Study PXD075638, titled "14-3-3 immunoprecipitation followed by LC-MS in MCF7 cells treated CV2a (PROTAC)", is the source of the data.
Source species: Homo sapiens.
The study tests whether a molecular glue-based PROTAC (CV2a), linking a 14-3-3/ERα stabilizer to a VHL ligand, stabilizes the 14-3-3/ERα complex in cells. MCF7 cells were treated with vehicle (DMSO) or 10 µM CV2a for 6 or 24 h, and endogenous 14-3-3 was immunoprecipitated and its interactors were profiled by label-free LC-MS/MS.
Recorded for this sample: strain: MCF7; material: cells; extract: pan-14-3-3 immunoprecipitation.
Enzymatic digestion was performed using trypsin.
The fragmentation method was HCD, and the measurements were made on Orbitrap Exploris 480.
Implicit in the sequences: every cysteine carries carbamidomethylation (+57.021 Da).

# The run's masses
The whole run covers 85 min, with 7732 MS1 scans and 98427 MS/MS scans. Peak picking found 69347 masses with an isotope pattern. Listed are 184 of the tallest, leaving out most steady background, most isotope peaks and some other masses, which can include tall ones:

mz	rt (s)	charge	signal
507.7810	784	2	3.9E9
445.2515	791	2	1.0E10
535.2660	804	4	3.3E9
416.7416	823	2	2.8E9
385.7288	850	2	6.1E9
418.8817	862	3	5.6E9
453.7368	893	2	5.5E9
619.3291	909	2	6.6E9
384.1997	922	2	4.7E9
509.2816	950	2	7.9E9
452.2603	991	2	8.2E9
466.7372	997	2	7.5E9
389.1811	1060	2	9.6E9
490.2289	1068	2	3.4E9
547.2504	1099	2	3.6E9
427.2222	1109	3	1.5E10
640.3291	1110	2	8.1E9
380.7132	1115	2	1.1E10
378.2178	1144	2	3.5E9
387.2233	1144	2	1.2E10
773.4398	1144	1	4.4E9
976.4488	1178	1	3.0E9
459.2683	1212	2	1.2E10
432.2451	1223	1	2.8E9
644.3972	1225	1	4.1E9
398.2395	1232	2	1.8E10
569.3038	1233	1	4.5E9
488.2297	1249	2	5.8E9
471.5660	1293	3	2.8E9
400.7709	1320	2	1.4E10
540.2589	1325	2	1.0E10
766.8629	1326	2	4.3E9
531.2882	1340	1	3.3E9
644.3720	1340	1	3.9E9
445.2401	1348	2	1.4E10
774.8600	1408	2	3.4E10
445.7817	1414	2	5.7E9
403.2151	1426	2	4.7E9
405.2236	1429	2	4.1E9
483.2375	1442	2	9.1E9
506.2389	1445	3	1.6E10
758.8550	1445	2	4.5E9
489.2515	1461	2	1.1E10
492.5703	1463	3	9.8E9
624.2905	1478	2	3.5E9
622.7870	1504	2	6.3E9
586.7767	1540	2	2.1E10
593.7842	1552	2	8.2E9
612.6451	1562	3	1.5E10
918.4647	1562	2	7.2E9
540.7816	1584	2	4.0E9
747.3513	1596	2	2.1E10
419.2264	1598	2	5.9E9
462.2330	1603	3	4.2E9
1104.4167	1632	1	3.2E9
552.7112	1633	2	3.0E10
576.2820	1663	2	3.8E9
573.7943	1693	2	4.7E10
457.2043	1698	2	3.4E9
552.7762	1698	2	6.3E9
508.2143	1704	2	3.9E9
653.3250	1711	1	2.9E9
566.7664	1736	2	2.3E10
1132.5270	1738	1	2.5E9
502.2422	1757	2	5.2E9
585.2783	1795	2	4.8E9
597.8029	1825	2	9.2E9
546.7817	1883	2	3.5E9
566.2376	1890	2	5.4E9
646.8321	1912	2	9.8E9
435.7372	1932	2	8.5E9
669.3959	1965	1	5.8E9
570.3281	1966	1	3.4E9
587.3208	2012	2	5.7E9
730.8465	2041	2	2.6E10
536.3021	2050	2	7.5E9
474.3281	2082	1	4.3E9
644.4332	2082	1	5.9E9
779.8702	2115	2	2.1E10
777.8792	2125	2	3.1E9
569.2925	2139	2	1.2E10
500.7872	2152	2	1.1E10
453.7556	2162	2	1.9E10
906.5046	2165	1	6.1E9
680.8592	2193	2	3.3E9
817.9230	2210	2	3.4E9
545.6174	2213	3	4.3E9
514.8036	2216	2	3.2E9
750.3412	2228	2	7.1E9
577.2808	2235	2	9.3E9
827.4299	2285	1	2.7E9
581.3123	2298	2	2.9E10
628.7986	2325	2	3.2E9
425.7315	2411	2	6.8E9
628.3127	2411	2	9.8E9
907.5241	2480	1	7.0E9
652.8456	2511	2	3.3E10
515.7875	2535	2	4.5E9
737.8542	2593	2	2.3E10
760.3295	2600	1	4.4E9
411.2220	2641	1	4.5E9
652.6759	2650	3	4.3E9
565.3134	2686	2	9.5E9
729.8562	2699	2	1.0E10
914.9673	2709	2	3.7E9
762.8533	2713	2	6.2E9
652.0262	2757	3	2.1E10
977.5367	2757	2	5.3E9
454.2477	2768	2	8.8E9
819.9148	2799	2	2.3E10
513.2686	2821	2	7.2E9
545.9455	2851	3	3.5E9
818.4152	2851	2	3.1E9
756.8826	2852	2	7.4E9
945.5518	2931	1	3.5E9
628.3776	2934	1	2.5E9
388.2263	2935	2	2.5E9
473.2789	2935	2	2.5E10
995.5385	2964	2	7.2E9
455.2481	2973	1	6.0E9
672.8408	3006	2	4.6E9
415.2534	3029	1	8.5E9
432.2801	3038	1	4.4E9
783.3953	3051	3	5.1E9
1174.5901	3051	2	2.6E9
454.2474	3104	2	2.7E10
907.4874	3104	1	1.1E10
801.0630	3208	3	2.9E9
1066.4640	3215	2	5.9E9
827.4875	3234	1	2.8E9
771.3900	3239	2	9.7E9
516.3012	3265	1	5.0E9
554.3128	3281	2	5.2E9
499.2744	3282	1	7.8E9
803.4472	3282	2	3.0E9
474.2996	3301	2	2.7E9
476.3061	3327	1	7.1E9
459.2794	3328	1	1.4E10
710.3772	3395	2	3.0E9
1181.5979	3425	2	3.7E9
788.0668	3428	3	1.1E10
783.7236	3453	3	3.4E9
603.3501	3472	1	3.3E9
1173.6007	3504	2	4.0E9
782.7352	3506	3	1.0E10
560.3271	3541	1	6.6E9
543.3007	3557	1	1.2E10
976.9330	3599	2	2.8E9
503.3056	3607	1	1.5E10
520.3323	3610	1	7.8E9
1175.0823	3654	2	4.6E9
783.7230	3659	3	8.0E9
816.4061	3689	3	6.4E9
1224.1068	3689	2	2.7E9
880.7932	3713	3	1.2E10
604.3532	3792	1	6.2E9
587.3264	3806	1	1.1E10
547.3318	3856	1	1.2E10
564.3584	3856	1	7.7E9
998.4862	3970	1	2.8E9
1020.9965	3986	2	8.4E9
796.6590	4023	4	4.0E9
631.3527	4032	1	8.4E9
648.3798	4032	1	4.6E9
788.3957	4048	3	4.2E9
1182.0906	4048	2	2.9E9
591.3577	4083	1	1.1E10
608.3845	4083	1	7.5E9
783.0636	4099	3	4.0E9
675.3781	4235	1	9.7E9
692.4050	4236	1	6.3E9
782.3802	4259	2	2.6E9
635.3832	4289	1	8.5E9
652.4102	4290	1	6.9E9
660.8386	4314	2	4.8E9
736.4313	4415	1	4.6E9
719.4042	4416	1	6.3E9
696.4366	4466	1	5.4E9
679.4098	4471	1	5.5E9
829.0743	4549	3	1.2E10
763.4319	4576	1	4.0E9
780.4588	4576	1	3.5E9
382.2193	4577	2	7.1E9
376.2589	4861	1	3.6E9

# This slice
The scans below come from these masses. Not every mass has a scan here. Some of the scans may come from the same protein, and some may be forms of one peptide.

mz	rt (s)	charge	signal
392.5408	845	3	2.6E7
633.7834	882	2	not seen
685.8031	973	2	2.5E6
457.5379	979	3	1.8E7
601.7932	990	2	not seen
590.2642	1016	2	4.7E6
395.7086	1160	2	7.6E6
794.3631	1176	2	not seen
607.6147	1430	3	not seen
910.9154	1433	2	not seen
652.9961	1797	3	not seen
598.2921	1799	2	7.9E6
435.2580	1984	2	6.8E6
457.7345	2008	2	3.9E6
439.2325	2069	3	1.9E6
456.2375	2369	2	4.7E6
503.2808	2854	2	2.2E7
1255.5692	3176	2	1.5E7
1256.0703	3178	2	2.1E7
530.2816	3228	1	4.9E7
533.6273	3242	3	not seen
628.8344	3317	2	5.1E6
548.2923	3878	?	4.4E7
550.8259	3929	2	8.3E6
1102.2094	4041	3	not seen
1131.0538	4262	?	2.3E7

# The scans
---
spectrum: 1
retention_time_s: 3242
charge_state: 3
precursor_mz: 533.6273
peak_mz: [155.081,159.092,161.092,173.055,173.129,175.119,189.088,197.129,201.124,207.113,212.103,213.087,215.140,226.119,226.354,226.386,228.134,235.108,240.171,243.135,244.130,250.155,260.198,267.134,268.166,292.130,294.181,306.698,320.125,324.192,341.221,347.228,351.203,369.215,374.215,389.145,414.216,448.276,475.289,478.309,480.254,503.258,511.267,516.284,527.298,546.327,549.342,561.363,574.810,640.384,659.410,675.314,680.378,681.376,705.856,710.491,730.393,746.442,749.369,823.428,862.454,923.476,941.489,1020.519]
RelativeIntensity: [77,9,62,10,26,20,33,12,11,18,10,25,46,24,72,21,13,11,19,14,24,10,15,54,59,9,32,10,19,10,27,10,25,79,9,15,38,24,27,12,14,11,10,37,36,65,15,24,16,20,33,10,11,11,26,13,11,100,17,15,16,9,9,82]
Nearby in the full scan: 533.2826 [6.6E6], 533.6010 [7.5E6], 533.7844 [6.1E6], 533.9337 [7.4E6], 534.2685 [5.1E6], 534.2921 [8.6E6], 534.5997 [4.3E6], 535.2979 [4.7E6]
Assignments: y2 +IK 260.198, y3 +S 347.228, y4 +T 448.276, y5 +I 561.363, y7++ +GE 374.215, y8 +D 862.454, y9++ +P 480.254, b3 +LYH 414.216, b4 +L 527.298, b5 +I 640.384, b6++ +P 369.215, y7-NH3 730.393, y9-H2O 941.489, b9-H2O 1020.519
Interpretation: LYHLIPDGEITSIK
Match confidence: probable, 90%
Other possibilities: none in contention
Protein: E3 ubiquitin-protein ligase LNX (LNX1, Q8TBB1)
Likely also present: DGFSLASQLK/2 at m/z 533.28, with b2 173.055, b3 320.125, y4 475.289, y5 546.327, y6 659.410, y7 746.442

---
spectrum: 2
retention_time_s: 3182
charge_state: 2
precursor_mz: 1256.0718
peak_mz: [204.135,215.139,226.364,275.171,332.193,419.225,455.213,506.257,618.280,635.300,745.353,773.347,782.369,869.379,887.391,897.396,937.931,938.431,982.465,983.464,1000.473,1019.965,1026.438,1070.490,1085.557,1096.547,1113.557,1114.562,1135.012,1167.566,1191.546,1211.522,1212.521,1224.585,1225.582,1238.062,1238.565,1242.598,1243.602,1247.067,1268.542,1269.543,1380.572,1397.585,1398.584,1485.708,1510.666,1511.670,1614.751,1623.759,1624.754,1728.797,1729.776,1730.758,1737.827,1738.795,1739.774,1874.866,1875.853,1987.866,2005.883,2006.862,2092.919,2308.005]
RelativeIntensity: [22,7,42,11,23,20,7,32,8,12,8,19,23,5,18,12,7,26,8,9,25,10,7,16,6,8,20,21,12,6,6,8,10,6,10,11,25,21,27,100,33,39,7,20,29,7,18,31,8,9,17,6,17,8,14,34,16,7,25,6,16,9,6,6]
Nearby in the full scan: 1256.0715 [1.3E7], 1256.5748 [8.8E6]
Assignments: y2 +GK 204.135, y3 +A 275.171, y4 +G 332.193, y5 +S 419.225, y6 +S 506.257, y7 +E 635.300, y8 +F 782.369, y9 +D 897.396, y10 +E 1026.438, y12 +GQ[Deamidated] 1212.521, y13 +G 1269.543, y14 +E 1398.584, y15 +L 1511.670, y16 +L 1624.754, y17 +N 1738.795, y18 +H 1875.853, y18++ 938.431, y19++ +Y 1019.965, y20++ +T 1070.490, y21++ +E 1135.012, y22++ +I 1191.546, b6 773.347, b7 +N 887.391, b8 +L 1000.473, b9 +L 1113.557, b10 +E 1242.598, b13 +GGQ[Deamidated] 1485.708, b14 +E 1614.751, b15 +D 1729.776, b17 +FE 2005.883, b18 +S 2092.919, b21 +SGA 2308.005, y14-H2O 1380.572, b4-H2O 455.213, b5-H2O 618.280, b7-H2O 869.379, b8-H2O 982.465, b8-NH3 983.464, b9-NH3 1096.547, b10-H2O 1224.585, b10-NH3 1225.582, b17-H2O 1987.866, a2 215.139, a6 745.353, parent-H2O++ 1247.067, b9 iso1 1114.562, b10 iso1 1243.602
Interpretation: EIETYHNLLEGGQ[Deamidated]EDFESSGAGK
Match confidence: favoured, 80%
Other possibilities: none in contention
Protein: Keratin, type I cytoskeletal 9 (KRT9, P35527) (or a close relative), a common contaminant, if the peptide is right

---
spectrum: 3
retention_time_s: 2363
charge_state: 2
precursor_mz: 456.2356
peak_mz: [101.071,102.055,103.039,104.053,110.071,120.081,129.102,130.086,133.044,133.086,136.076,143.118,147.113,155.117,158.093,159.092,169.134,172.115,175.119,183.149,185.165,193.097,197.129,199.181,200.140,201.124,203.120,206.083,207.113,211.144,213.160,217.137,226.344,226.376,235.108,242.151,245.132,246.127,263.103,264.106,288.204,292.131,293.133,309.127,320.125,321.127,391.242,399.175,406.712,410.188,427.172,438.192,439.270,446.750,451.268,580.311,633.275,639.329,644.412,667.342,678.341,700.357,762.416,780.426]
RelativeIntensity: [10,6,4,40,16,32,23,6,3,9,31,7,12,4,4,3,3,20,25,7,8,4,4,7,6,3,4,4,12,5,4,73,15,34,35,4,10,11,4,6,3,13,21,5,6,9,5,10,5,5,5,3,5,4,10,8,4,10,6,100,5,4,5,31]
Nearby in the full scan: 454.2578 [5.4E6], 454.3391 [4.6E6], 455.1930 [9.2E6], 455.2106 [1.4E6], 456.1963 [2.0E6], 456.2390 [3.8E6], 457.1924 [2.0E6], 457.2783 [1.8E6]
Assignments: y1 +R 175.119, y2 +L 288.204, y3 +Y 451.268, y4 +E 580.311, y5 +S 667.342, y6 +L 780.426, b2 +ML 245.132, y1-NH3 158.093, y6-H2O 762.416, a2 217.137, LS internal 201.124, E immonium 102.055, M immonium 104.053, Y immonium 136.076
Interpretation: MLSEYLR
Match confidence: secure, 99%
Other possibilities: none in contention
Protein: Folliculin-interacting protein 1 (FNIP1, Q8TF40) (or a close relative)

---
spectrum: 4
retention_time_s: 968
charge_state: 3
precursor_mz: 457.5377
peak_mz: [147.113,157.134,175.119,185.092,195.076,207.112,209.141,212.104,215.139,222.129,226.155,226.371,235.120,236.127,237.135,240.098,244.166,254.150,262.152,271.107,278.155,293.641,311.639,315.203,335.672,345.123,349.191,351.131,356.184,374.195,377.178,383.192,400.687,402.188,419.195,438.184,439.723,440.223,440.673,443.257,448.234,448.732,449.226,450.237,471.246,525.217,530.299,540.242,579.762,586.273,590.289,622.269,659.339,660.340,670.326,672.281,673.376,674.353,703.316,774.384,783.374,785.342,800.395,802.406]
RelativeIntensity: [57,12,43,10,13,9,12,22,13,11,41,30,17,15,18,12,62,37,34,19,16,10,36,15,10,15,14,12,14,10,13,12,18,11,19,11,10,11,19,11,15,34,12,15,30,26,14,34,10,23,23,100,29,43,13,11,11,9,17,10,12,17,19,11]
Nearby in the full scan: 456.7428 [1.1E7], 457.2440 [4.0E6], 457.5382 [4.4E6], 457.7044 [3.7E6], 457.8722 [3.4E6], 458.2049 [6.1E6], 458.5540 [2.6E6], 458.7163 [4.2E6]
Assignments: y1 +K 147.113, y2 +M 278.155, y3 +C 438.184, y4 +S 525.217, y5 +P 622.269, y5++ 311.639, y6 +Y 785.342, y9++ +HVH 579.762, y10+++ +P 419.195, b5 586.273, b5++ 293.641, b2-H2O 195.076, a2 185.092, PSC internal 345.123, HVH internal 374.195, PHVH internal 471.246
Interpretation: DPHVHYPSCMK
Match confidence: secure, 99%
Other possibilities: none in contention
Protein: Glucocorticoid-induced transcript 1 protein (GLCCI1, Q86VQ1)

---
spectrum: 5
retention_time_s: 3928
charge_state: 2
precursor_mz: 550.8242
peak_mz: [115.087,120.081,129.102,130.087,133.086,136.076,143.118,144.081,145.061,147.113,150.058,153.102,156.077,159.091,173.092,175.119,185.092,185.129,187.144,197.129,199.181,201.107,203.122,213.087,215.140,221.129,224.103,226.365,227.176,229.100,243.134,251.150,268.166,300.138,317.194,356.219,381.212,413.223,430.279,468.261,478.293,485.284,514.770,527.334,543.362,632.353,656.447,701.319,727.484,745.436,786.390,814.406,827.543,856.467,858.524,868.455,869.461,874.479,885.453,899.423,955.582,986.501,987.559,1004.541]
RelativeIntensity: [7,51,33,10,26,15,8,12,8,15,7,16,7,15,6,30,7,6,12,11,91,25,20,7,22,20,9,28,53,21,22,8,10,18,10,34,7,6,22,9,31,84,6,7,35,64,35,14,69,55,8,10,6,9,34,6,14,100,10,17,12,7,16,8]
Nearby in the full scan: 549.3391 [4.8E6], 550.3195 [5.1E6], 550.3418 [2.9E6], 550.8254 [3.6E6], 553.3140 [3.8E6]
Assignments: y1 +R 175.119, y4 +PVN 485.284, y5 +F 632.353, y6 +L 745.436, y7 +E 874.479, y8 +L 987.559, b2 +LL 227.176, b3 +E 356.219, y4-NH3 468.261, y7-H2O 856.467, a2 199.181, PV internal 197.129, LE-CO internal 215.140, LE internal 243.134, F immonium 120.081
Interpretation: LLELFPVNR
Match confidence: probable, 90%
Other possibilities: none in contention
Protein: eIF5-mimic protein 1 (BZW2, Q9Y6E2)
Likely also present: GSPMALLLAAR/2 at m/z 550.32, with b2 145.061, y3 317.194, y4 430.279, y5 543.362, y6 656.447, y7 727.484, y8 858.524, y9 955.582

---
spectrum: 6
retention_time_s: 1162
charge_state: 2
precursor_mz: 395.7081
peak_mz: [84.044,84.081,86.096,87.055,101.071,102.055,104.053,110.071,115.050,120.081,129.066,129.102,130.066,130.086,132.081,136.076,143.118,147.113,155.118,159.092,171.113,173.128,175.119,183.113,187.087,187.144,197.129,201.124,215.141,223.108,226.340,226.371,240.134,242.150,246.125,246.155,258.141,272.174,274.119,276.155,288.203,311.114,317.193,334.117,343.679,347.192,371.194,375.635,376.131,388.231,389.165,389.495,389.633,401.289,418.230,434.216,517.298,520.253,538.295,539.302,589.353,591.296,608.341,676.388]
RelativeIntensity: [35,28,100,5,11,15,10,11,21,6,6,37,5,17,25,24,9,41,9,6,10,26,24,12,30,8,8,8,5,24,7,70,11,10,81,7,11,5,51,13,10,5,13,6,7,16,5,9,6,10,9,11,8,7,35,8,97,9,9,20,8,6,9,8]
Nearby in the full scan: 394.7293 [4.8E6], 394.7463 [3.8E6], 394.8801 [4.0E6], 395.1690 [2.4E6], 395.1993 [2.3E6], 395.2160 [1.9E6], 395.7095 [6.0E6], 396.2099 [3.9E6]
Assignments: y1 +K 147.113, y2 +E 276.155, y3 +A 347.192, y4 +A 418.230, y5 +V 517.298, b2 +SW 274.119, y1-H2O 129.102, y1-NH3 130.086, y6-NH3++ 343.679, a2 246.125, VAA internal 242.150, VAAE internal 371.194, E-H2O immonium 84.044, K-NH3 immonium 84.081, E immonium 102.055, W immonium 159.092
Interpretation: SWVAAEK
Match confidence: secure, 99%
Other possibilities: none in contention
Protein: Myoferlin (MYOF, Q9NZM1)

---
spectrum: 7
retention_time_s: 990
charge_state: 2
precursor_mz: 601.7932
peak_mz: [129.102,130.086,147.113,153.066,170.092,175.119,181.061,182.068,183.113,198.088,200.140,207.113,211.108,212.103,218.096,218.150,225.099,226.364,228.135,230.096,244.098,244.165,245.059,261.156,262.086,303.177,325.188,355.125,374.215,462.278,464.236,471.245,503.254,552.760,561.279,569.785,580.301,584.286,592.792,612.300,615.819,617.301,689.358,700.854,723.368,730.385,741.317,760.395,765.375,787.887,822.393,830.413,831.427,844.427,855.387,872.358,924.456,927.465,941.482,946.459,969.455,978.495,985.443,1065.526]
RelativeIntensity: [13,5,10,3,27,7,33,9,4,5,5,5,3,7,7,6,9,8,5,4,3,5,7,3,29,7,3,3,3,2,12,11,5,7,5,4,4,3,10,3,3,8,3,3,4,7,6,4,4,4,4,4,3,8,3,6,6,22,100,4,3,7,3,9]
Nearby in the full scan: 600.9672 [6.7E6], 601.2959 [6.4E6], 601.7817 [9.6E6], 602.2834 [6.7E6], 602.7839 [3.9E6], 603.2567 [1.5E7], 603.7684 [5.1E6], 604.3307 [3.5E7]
Assignments: y1 +K 147.113, y2 +A 218.150, y4 +ML 462.278, y9 978.495, y10 +S 1065.526, b2 +HS 225.099, b7 741.317, b8 +M 872.358, b9 +L 985.443, y1-H2O 129.102, y1-NH3 130.086, y2-H2O 200.140, parent-H2O++ 592.792
Interpretation: HSSQSVDMLAK
Match confidence: probable, 90%
Other possibilities: none in contention
Protein: Folliculin-interacting protein 1 (FNIP1, Q8TF40)

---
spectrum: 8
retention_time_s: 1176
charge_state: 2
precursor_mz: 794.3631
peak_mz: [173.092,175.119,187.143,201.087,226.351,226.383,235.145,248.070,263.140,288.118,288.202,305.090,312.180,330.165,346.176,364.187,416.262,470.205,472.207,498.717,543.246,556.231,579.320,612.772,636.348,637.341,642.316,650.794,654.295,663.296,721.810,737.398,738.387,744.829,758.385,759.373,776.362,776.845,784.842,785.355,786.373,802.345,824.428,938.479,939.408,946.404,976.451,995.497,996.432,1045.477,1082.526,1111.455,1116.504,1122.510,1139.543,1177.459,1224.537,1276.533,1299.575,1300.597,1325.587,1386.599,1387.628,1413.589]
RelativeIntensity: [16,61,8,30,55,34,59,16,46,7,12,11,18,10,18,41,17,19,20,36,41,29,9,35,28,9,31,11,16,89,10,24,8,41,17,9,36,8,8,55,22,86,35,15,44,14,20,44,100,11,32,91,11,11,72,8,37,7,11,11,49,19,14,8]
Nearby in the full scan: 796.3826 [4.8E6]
Assignments: y1 +R 175.119, y2 +H 312.180, y3 +C 472.207, y4 +A 543.246, y5 +V 642.316, y6 +C 802.345, y7 +H 939.408, y7++ 470.205, y8 +G 996.432, y8++ 498.717, y9 +D 1111.455, y9++ 556.231, y10 +L 1224.537, y10++ 612.772, y11 +T 1325.587, y11++ 663.296, y12++ +Y 744.829, b2 +VY 263.140, b3 +T 364.187, b7 786.373, b8 +C 946.404, b9 +V 1045.477, b10 +A 1116.504, b11 +C 1276.533, y11-H2O++ 654.295, b3-H2O 346.176, a2 235.145, a7 758.385, parent-H2O++ 785.355, TLD internal 330.165
Interpretation: VYTLDGHCVACHR
Match confidence: secure, 99%
Other possibilities: none in contention
Protein: E3 ubiquitin-protein ligase TRIM32 (TRIM32, Q13049)

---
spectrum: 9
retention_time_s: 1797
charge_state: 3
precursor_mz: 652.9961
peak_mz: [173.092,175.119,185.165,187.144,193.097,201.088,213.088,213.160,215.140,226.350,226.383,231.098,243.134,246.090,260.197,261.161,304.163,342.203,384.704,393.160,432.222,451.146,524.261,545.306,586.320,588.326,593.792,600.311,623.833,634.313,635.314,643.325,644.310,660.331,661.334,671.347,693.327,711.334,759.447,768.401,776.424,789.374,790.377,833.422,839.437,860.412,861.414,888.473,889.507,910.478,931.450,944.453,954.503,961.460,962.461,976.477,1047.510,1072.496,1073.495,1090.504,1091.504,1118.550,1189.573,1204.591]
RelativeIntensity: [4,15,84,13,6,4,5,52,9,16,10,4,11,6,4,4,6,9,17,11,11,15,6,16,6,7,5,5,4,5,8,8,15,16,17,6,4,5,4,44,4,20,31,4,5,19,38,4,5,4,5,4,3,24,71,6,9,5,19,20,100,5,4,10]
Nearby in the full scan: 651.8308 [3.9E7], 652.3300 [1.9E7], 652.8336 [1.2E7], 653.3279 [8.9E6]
Assignments: y1 +R 175.119, y5 600.311, y6 +A 671.347, y7 +P 768.401, y7++ 384.704, y8 +A 839.437, y9 +A 910.478, y13++ 623.833, b8 711.334, b11 +PPA 976.477, b12 +A 1047.510, b13 +A 1118.550, b8-H2O 693.327, b9-H2O 790.377
Interpretation: GPSPSSPTPPAAAAPAEQAPR
Match confidence: probable, 90%
Other possibilities: none in contention
Protein: Glucocorticoid-induced transcript 1 protein (GLCCI1, Q86VQ1)

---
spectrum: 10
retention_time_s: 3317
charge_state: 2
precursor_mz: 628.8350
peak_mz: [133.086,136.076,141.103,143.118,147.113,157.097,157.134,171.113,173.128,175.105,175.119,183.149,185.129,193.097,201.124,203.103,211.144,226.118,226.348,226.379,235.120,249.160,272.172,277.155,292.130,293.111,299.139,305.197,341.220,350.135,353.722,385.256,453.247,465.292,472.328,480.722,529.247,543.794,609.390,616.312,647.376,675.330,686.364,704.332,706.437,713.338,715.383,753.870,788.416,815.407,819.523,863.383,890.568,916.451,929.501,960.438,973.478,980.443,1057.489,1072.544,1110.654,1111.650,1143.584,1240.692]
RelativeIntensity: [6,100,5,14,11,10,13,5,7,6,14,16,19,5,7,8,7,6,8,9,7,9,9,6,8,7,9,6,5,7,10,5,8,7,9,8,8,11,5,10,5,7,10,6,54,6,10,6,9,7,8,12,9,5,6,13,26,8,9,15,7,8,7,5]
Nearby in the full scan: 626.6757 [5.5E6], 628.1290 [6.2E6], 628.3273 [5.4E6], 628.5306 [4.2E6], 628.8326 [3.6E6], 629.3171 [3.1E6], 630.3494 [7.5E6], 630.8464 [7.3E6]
Assignments: y1 +R 175.119, y2 +P 272.172, y3 +I 385.256, y5 +WD 686.364, y6 +E 815.407, y7 +T 916.451, y8 +G 973.478, y9 +V 1072.544, y10 +A 1143.584, b2 +IA 185.129, b4 +VG 341.220, a2 157.134
Interpretation: IAVGTEWDIPR
Match confidence: secure, 99%
Other possibilities: none in contention
Protein: Folliculin-interacting protein 1 (FNIP1, Q8TF40)

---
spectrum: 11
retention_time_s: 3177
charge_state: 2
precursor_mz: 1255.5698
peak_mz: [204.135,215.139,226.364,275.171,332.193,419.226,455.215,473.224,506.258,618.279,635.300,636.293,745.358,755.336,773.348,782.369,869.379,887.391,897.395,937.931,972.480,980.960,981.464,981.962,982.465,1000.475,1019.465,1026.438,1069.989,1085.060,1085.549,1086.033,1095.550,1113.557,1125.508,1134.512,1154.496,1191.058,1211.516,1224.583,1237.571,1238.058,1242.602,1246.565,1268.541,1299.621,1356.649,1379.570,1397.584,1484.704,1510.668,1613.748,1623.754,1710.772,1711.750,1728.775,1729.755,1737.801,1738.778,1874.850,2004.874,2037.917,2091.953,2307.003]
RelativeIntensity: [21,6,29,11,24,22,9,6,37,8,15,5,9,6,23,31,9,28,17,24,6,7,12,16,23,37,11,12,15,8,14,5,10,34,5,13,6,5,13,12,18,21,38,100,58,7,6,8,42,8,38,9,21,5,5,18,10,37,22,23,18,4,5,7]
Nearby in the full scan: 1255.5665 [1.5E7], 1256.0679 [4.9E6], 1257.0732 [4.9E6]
Assignments: y2 +GK 204.135, y3 +A 275.171, y4 +G 332.193, y5 +S 419.226, y6 +S 506.258, y7 +E 635.300, y8 +F 782.369, y9 +D 897.395, y10 +E 1026.438, y11 +Q 1154.496, y12 +G 1211.516, y13 +G 1268.541, y14 +E 1397.584, y15 +L 1510.668, y16 +L 1623.754, y17 +N 1737.801, y18 +H 1874.850, y18++ 937.931, y19 +Y 2037.917, y19++ 1019.465, y20++ +T 1069.989, y21++ +E 1134.512, y22++ +I 1191.058, b4 473.224, b5 +Y 636.293, b6 +H 773.348, b7 +N 887.391, b8 +L 1000.475, b9 +L 1113.557, b10 +E 1242.602, b11 +G 1299.621, b12 +G 1356.649, b13 +Q 1484.704, b14 +E 1613.748, b15 +D 1728.775, b17 +FE 2004.874, b21 2307.003, y14-H2O 1379.570, y21-H2O++ 1125.508, b4-H2O 455.215, b5-H2O 618.279, b6-H2O 755.336, b7-H2O 869.379, b8-H2O 982.465, b9-H2O 1095.550, b10-H2O 1224.583, b15-H2O 1710.772, b15-NH3 1711.750, a2 215.139, a6 745.358, a8 972.480, parent-H2O++ 1246.565
Interpretation: EIETYHNLLEGGQEDFESSGAGK
Match confidence: secure, 99%
Other possibilities: none in contention
Protein: Keratin, type I cytoskeletal 9 (KRT9, P35527) (or a close relative), a common contaminant

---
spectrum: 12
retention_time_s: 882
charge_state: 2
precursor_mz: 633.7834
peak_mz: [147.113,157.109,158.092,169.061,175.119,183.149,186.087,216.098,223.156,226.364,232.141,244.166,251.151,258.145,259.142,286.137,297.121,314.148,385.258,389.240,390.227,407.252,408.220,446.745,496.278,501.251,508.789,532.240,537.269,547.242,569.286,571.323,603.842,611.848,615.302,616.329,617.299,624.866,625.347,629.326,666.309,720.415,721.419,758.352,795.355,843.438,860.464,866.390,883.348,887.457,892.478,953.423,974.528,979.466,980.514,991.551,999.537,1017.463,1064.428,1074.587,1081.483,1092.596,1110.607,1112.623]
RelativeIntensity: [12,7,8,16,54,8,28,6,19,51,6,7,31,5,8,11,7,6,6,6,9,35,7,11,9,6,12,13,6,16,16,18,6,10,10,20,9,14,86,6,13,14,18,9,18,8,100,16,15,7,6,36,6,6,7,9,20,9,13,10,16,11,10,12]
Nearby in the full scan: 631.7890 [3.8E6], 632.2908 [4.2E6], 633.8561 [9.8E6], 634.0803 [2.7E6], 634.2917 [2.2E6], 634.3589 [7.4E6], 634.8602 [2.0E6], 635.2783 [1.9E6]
Assignments: y1 +K 147.113, y3 +NF 408.220, y4 +E 537.269, y5 +E 666.309, y6 +E 795.355, y7 +A 866.390, y8 +S 953.423, y9 +Q 1081.483, b2 +GQ 186.087, b3 +Q 314.148, y9-H2O++ 532.240, b2-NH3 169.061, b3-NH3 297.121, a2 158.092
Interpretation: GQQSAEEENFK
Match confidence: secure, 99%
Other possibilities: none in contention
Protein: Mortality factor 4-like protein 2 (MORF4L2, Q15014)
Likely also present: HLRPPQYVTR/2 at m/z 633.86, with y1 175.119, b2 251.151, b3 407.252, y7 860.464, b7 892.478, b8 991.551, b9 1092.596

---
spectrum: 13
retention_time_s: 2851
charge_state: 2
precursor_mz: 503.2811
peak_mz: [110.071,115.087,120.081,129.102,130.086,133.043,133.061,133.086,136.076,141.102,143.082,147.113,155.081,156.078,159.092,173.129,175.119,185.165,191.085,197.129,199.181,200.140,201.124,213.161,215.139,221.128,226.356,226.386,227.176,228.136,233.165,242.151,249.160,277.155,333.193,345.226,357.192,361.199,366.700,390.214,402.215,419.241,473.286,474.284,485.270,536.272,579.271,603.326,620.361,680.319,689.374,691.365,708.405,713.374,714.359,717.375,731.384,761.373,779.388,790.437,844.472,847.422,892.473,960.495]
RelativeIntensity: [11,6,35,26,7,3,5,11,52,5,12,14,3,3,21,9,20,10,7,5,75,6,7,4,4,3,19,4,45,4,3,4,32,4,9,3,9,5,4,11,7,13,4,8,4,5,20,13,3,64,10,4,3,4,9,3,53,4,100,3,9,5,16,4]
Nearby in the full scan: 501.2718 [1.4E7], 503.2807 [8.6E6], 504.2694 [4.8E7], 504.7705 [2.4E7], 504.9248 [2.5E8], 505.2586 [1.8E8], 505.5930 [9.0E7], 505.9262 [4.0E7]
Assignments: y1 +R 175.119, y3 +PF 419.241, y4 +C 579.271, y5 +T 680.319, y6 +V 779.388, y7 +L 892.473, b2 +LL 227.176, y3-NH3 402.215, y6-H2O 761.373, a2 199.181, VT-CO internal 173.129, LV-CO internal 185.165, VT internal 201.124, LV internal 213.161, F immonium 120.081, C(cam) immonium 133.043
Interpretation: LLVTCPFR
Match confidence: secure, 99%
Other possibilities: none in contention
Protein: E3 ubiquitin-protein ligase LNX (LNX1, Q8TBB1)
Likely also present: YIQELWR/2 at m/z 504.27, with b2 277.155, y2 361.199, y3 474.284, y4 603.326, y5 731.384, y6 844.472

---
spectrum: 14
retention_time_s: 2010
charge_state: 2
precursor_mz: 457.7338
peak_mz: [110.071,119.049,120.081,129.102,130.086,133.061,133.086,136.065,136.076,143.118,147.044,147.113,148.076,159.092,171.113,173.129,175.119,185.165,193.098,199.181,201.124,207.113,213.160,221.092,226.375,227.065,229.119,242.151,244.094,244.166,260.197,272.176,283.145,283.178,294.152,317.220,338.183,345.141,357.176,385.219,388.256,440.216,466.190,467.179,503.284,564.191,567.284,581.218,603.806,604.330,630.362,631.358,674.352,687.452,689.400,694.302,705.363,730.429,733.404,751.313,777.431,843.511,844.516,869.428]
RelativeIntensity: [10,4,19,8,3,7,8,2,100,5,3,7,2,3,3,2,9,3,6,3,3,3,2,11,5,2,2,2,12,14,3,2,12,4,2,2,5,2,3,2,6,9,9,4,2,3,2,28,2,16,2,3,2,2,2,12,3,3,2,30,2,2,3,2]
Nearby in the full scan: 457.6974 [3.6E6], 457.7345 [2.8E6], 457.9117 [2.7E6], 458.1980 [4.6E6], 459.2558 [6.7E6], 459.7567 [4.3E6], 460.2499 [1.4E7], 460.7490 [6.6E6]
Assignments: y1 +K 147.113, y2 +L 260.197, y3 +G 317.220, y4 +A 388.256, y5 +D 503.284, y6 +T 604.330, y1-H2O 129.102, y1-NH3 130.086, a2 283.145, AGL internal 242.151, DAG internal 244.094, TDAG internal 345.141, DAGL internal 357.176, F immonium 120.081, Y immonium 136.076
Interpretation: YFTDAGLK
Match confidence: probable, 95%
Other possibilities: none in contention
Protein: eIF5-mimic protein 1 (BZW2, Q9Y6E2)

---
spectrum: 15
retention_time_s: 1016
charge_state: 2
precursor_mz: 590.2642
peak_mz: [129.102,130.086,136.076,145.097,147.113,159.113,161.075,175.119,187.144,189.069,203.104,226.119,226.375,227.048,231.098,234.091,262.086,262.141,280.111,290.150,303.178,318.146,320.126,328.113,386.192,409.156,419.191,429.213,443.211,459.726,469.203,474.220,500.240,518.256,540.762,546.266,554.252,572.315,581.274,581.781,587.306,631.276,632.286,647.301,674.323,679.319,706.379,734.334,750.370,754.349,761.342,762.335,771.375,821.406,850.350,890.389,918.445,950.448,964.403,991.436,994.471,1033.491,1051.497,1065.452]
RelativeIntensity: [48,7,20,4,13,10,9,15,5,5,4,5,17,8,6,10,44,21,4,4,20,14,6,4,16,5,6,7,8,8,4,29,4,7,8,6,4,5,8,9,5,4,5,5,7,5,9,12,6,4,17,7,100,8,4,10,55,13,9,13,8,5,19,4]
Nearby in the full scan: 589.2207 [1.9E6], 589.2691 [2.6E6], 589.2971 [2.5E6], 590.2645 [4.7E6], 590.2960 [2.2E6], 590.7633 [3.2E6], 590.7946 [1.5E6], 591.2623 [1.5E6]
Assignments: y1 +R 175.119, y2 +Q 303.178, y4 +QD 546.266, y5 +Q 674.323, y6 +P 771.375, y6++ 386.192, y7 +F 918.445, y7++ 459.726, b2 +TC 262.086, b3 +F 409.156, y6-NH3 754.349, a2 234.091, PQQD internal 469.203
Interpretation: TCFPQQDQR
Match confidence: secure, 99%
Other possibilities: none in contention
Protein: Folliculin-interacting protein 1 (FNIP1, Q8TF40)
Likely also present: KTEAYLPDDK/2 at m/z 590.30, with y1 147.113, y2 262.141, y4 474.220, y5 587.306, b6 706.379, y6 750.370, y7 821.406, y8 950.448, b9 1033.491, y9 1051.497

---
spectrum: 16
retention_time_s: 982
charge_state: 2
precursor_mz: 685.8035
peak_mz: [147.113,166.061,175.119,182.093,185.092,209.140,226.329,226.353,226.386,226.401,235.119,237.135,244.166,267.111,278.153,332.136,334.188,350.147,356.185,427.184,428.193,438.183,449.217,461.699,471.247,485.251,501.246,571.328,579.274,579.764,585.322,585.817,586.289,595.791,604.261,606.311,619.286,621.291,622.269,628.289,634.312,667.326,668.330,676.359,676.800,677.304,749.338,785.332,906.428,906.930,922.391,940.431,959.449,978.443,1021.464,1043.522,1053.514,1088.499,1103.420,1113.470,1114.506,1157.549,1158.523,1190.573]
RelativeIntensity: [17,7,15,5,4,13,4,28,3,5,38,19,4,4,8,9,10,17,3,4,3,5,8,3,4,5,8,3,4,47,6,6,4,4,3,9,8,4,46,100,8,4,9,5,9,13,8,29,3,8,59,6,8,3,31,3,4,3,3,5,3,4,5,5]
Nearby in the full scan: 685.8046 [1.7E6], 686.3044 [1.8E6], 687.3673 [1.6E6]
The same neutral mass as scan 4, at another charge and at about the same time. Recurring here: scan 4's y1, y2, y3, y5, y6 and y9++.
Assignments: y1 +K 147.113, y2 +M 278.153, y3 +C 438.183, y5 +PS 622.269, y6 +Y 785.332, y7 +H 922.391, y7++ 461.699, y8 +V 1021.464, y9 +H 1158.523, y9++ 579.764, y10++ +P 628.289, b3 +DPH 350.147, b4 +V 449.217, b6 +HY 749.338, y5-H2O 604.261, y10-H2O++ 619.286, b3-H2O 332.136, a2 185.092, parent-H2O++ 676.800, HV-CO internal 209.140, PH internal 235.119, HV internal 237.135, PHV internal 334.188, PHVH internal 471.247, PHVHY internal 634.312, parent-H2O++ iso1 677.304
Interpretation: DPHVHYPSCMK
Match confidence: secure, 99%
Other possibilities: none in contention
Protein: Glucocorticoid-induced transcript 1 protein (GLCCI1, Q86VQ1)

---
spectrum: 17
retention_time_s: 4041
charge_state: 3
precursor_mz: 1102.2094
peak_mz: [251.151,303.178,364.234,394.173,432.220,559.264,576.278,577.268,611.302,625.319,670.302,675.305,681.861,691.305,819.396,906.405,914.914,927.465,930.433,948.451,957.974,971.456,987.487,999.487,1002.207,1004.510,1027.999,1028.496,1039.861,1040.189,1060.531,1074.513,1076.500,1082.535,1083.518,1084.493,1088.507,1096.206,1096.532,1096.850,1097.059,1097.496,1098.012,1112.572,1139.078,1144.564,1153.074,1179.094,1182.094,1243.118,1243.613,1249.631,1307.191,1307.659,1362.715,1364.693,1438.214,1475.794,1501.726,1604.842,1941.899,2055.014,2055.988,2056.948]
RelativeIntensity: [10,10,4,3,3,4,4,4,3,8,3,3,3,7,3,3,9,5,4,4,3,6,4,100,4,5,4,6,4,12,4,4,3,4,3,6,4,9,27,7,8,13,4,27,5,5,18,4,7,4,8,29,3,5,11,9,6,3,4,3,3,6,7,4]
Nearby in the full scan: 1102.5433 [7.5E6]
Assignments: no ion series assigned
Interpretation: no peptide assigned

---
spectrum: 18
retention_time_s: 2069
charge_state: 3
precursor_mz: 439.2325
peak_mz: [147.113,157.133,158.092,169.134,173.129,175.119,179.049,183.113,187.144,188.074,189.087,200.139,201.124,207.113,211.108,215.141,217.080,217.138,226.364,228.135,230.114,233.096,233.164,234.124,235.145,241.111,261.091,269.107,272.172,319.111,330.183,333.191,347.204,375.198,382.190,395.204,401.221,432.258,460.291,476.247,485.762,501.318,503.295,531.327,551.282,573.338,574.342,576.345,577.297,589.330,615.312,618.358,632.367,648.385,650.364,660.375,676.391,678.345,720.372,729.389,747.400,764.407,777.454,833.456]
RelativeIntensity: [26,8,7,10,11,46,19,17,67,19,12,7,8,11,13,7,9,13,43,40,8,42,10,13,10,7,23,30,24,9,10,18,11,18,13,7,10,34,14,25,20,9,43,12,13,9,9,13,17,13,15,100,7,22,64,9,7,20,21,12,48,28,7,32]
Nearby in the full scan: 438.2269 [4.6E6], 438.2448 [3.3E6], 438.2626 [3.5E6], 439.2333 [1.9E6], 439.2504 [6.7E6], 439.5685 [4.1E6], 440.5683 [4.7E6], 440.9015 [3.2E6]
Assignments: y1 +K 147.113, y4 +NNT 476.247, y5 +I 589.330, y6 +M 720.372, y7 +L 833.456, y8++ +H 485.762, y9++ +M 551.282, b2 +TI 215.141, y4-NH3++ 230.114, a2 187.144
Interpretation: TIMHLMINNTK
Match confidence: secure, 99%
Other possibilities: none in contention
Protein: Dynamin-2 (DNM2, P50570) (or a close relative)
Likely also present: LNFAVASR/2 at m/z 439.25, with y1 175.119, b2 228.135, y3 333.191, y4 432.258, y5 503.295, y6 650.364, y7 764.407

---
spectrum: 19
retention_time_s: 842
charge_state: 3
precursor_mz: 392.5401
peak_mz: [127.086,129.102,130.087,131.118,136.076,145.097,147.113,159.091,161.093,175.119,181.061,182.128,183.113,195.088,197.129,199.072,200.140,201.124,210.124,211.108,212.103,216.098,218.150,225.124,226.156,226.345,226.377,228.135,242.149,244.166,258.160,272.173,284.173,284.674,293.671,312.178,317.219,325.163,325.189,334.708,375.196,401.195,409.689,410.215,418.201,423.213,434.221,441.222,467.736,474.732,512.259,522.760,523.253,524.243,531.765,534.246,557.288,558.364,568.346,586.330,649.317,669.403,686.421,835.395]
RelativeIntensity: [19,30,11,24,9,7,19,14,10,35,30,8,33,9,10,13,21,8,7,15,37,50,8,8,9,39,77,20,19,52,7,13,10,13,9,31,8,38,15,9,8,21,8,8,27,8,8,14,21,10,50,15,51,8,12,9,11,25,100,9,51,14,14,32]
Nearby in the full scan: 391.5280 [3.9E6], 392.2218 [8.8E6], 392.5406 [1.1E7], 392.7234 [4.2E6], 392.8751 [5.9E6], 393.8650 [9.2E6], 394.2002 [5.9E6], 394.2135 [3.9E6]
Assignments: y1 +R 175.119, y2 +H 312.178, y3 +E 441.222, y4 +A 512.259, y5 +H 649.317, y5++ 325.163, y6 +W 835.395, y6++ 418.201, y7++ +V 467.736, y8++ +Q 531.765, b2 +IQ 242.149, y3-H2O 423.213, y6-NH3++ 409.689, y8-H2O++ 522.760, y8-NH3++ 523.253, b2-NH3 225.124, W immonium 159.091
Interpretation: IQVWHAEHR
Match confidence: secure, 99%
Other possibilities: none in contention
Protein: Ezrin (EZR, P15311)

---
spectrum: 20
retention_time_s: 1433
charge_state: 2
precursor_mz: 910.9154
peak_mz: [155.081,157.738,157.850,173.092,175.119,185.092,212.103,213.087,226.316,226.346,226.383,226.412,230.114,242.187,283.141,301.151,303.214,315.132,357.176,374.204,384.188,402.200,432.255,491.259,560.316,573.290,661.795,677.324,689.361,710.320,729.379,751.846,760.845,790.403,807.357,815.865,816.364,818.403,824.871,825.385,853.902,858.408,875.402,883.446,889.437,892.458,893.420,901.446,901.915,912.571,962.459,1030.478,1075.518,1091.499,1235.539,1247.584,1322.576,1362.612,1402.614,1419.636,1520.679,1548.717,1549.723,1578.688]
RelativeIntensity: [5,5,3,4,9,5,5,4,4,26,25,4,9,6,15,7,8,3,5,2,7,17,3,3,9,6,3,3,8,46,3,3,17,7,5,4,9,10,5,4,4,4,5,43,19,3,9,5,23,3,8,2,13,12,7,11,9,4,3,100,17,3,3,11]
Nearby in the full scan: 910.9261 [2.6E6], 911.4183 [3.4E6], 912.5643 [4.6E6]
Assignments: y1 +R 175.119, y2 +K 303.214, y3 +E 432.255, y5 +GA 560.316, y6 +E 689.361, y7 +E 818.403, y8 +A 889.437, y9 +W 1075.518, y10 +C 1235.539, y11 +S 1322.576, y11++ 661.795, y12 +P 1419.636, y12++ 710.320, y13 +T 1520.679, y13++ 760.845, y14++ +Q 824.871, y15++ +T 875.402, b2 +AT 173.092, b3 +Q 301.151, b4 +T 402.200, y12-NH3 1402.614, y13-H2O++ 751.846, y14-H2O++ 815.865, y14-NH3++ 816.364, b2-H2O 155.081, b3-H2O 283.141, b4-H2O 384.188, a4 374.204, parent-H2O++ 901.915, PS internal 185.092, TQ-H2O internal 212.103, TQ internal 230.114
Interpretation: ATQTPSCWAEEGAEKR
Match confidence: secure, 99%
Other possibilities: none in contention
Protein: Glucocorticoid-induced transcript 1 protein (GLCCI1, Q86VQ1)

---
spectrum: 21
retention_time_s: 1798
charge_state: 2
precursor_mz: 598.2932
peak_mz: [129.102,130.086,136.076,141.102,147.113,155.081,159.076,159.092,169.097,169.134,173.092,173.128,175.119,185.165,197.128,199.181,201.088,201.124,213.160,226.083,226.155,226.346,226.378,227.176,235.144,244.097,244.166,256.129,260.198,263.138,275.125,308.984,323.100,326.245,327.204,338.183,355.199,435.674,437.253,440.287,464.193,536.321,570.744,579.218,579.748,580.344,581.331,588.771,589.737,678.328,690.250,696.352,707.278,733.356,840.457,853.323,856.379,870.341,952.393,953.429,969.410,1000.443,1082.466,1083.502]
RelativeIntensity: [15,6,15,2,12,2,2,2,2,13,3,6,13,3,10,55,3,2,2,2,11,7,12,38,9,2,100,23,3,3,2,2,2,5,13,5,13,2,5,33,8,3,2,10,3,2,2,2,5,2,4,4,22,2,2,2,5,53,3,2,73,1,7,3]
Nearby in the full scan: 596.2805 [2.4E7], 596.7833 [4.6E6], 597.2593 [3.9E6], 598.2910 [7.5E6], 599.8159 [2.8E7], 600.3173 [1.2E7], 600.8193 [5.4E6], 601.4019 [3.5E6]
Assignments: y1 +R 175.119, y3 +CE 464.193, y4 +D 579.218, y5 +Q 707.278, y6 +Y 870.341, y6++ 435.674, y7 +V 969.410, b2 +LI 227.176, b3 +V 326.245, y5-NH3 690.250, y6-NH3 853.323, a2 199.181, IV-CO internal 185.165, IV internal 213.160, VY-CO internal 235.144, VY internal 263.138, Y immonium 136.076
Interpretation: LIVYQDCER
Match confidence: secure, 99%
Other possibilities: none in contention
Protein: Folliculin-interacting protein 1 (FNIP1, Q8TF40)

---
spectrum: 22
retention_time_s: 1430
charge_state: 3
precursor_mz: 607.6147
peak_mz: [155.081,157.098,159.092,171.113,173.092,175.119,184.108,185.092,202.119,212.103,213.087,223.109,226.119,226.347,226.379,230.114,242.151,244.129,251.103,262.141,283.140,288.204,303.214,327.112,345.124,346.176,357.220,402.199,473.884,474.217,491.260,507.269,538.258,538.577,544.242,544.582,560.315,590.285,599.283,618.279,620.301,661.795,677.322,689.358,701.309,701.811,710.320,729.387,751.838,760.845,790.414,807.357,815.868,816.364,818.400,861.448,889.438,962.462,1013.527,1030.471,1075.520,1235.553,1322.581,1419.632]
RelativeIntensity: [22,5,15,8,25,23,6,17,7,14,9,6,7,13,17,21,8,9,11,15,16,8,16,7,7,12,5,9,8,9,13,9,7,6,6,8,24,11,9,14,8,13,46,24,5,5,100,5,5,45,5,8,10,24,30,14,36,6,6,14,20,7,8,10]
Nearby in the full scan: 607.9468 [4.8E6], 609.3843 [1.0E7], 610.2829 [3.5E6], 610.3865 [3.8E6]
The same neutral mass as scan 20, in a different charge state and at about the same time. Recurring here: scan 20's y8, y9, y10, y11, y11++, y12, y12++ and y13++.
Assignments: y1 +R 175.119, y2 +K 303.214, y5 +GAE 560.315, y6 +E 689.358, y7 +E 818.400, y8 +A 889.438, y9 +W 1075.520, y9++ 538.258, y10 +C 1235.553, y10++ 618.279, y11 +S 1322.581, y11++ 661.795, y12 +P 1419.632, y12++ 710.320, y13++ +T 760.845, b2 +AT 173.092, b4 +QT 402.199, y12-H2O++ 701.309, y12-NH3++ 701.811, y13-H2O++ 751.838, y14-H2O++ 815.868, y14-NH3++ 816.364, b2-H2O 155.081, b3-H2O 283.140, PS-CO internal 157.098, PS internal 185.092, TQ-CO internal 202.119, TQ-H2O internal 212.103, TQ internal 230.114, PSC-H2O internal 327.112, PSC internal 345.124, W immonium 159.092
Interpretation: ATQTPSCWAEEGAEKR
Match confidence: secure, 99%
Other possibilities: none in contention
Protein: Glucocorticoid-induced transcript 1 protein (GLCCI1, Q86VQ1)

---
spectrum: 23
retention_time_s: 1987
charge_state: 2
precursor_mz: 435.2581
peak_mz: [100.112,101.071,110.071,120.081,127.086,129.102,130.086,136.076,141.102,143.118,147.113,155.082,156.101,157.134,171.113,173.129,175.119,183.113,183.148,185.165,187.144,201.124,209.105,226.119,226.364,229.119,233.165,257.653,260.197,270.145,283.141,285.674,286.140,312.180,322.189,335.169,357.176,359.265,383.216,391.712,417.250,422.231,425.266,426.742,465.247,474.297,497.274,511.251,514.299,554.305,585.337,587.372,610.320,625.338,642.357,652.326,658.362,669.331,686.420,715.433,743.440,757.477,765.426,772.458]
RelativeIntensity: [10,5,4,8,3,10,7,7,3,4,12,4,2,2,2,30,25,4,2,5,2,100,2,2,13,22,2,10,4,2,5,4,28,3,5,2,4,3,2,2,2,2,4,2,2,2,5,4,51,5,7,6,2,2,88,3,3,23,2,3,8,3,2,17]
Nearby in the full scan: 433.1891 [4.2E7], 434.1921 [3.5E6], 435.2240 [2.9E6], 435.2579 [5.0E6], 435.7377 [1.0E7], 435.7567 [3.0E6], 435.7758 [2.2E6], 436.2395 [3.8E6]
Assignments: y1 +K 147.113, y2 +L 260.197, y3 +V 359.265, y4 +D 474.297, y5 +L 587.372, y6 +Q 715.433, y7 +G 772.458, b2 +PG 155.082, b3 +Q 283.141, b5 +LD 511.251, b6 +V 610.320, y1-H2O 129.102, y1-NH3 130.086, a2 127.086, parent-NH3++ 426.742, Q immonium 101.071
Interpretation: PGQLDVLK
Match confidence: probable, 90%
Other possibilities: none in contention

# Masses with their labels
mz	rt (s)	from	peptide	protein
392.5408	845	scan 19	IQVWHAEHR	EZR
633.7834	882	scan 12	GQQSAEEENFK	MORF4L2
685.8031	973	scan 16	DPHVHYPSCMK	GLCCI1
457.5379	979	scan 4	DPHVHYPSCMK	GLCCI1
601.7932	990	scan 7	HSSQSVDMLAK	FNIP1
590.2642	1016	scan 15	TCFPQQDQR	FNIP1
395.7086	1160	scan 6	SWVAAEK	MYOF
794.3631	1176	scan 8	VYTLDGHCVACHR	TRIM32
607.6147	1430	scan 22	ATQTPSCWAEEGAEKR	GLCCI1
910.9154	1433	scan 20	ATQTPSCWAEEGAEKR	GLCCI1
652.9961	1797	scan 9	GPSPSSPTPPAAAAPAEQAPR	GLCCI1
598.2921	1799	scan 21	LIVYQDCER	FNIP1
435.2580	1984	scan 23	PGQLDVLK	-
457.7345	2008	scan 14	YFTDAGLK	BZW2
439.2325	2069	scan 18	TIMHLMINNTK	DNM2 (or a close relative)
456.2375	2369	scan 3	MLSEYLR	FNIP1 (or a close relative)
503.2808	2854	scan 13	LLVTCPFR	LNX1
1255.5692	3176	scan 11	EIETYHNLLEGGQEDFESSGAGK	KRT9 (or a close relative), a contaminant
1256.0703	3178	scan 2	EIETYHNLLEGGQ[Deamidated]EDFESSGAGK (uncertain)	KRT9 (or a close relative), a contaminant, if the peptide is right
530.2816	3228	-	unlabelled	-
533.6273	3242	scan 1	LYHLIPDGEITSIK	LNX1
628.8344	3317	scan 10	IAVGTEWDIPR	FNIP1
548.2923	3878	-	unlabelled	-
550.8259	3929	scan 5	LLELFPVNR	BZW2
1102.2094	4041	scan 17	unlabelled	-
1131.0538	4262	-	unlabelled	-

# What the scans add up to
- Scans 1 and 13: 2 peptides of E3 ubiquitin-protein ligase LNX (LNX1, Q8TBB1). These scans cover residues 101-108 and 263-276 of its 728 residues.
- Scans 3, 7, 10, 15 and 21: 5 peptides of Folliculin-interacting protein 1 (FNIP1, Q8TF40). These scans cover residues 44-52, 485-495, 898-906, 925-935 and 1120-1126 of its 1166 residues. 1 of the peptides could also come from a close relative.
- Scans 4, 9, 16, 20 and 22: 3 peptides of Glucocorticoid-induced transcript 1 protein (GLCCI1, Q86VQ1). These scans cover residues 103-123, 188-198 and 201-216 of its 547 residues.
- Scans 5 and 14: 2 peptides of eIF5-mimic protein 1 (BZW2, Q9Y6E2). These scans cover residues 216-224 and 233-240 of its 419 residues.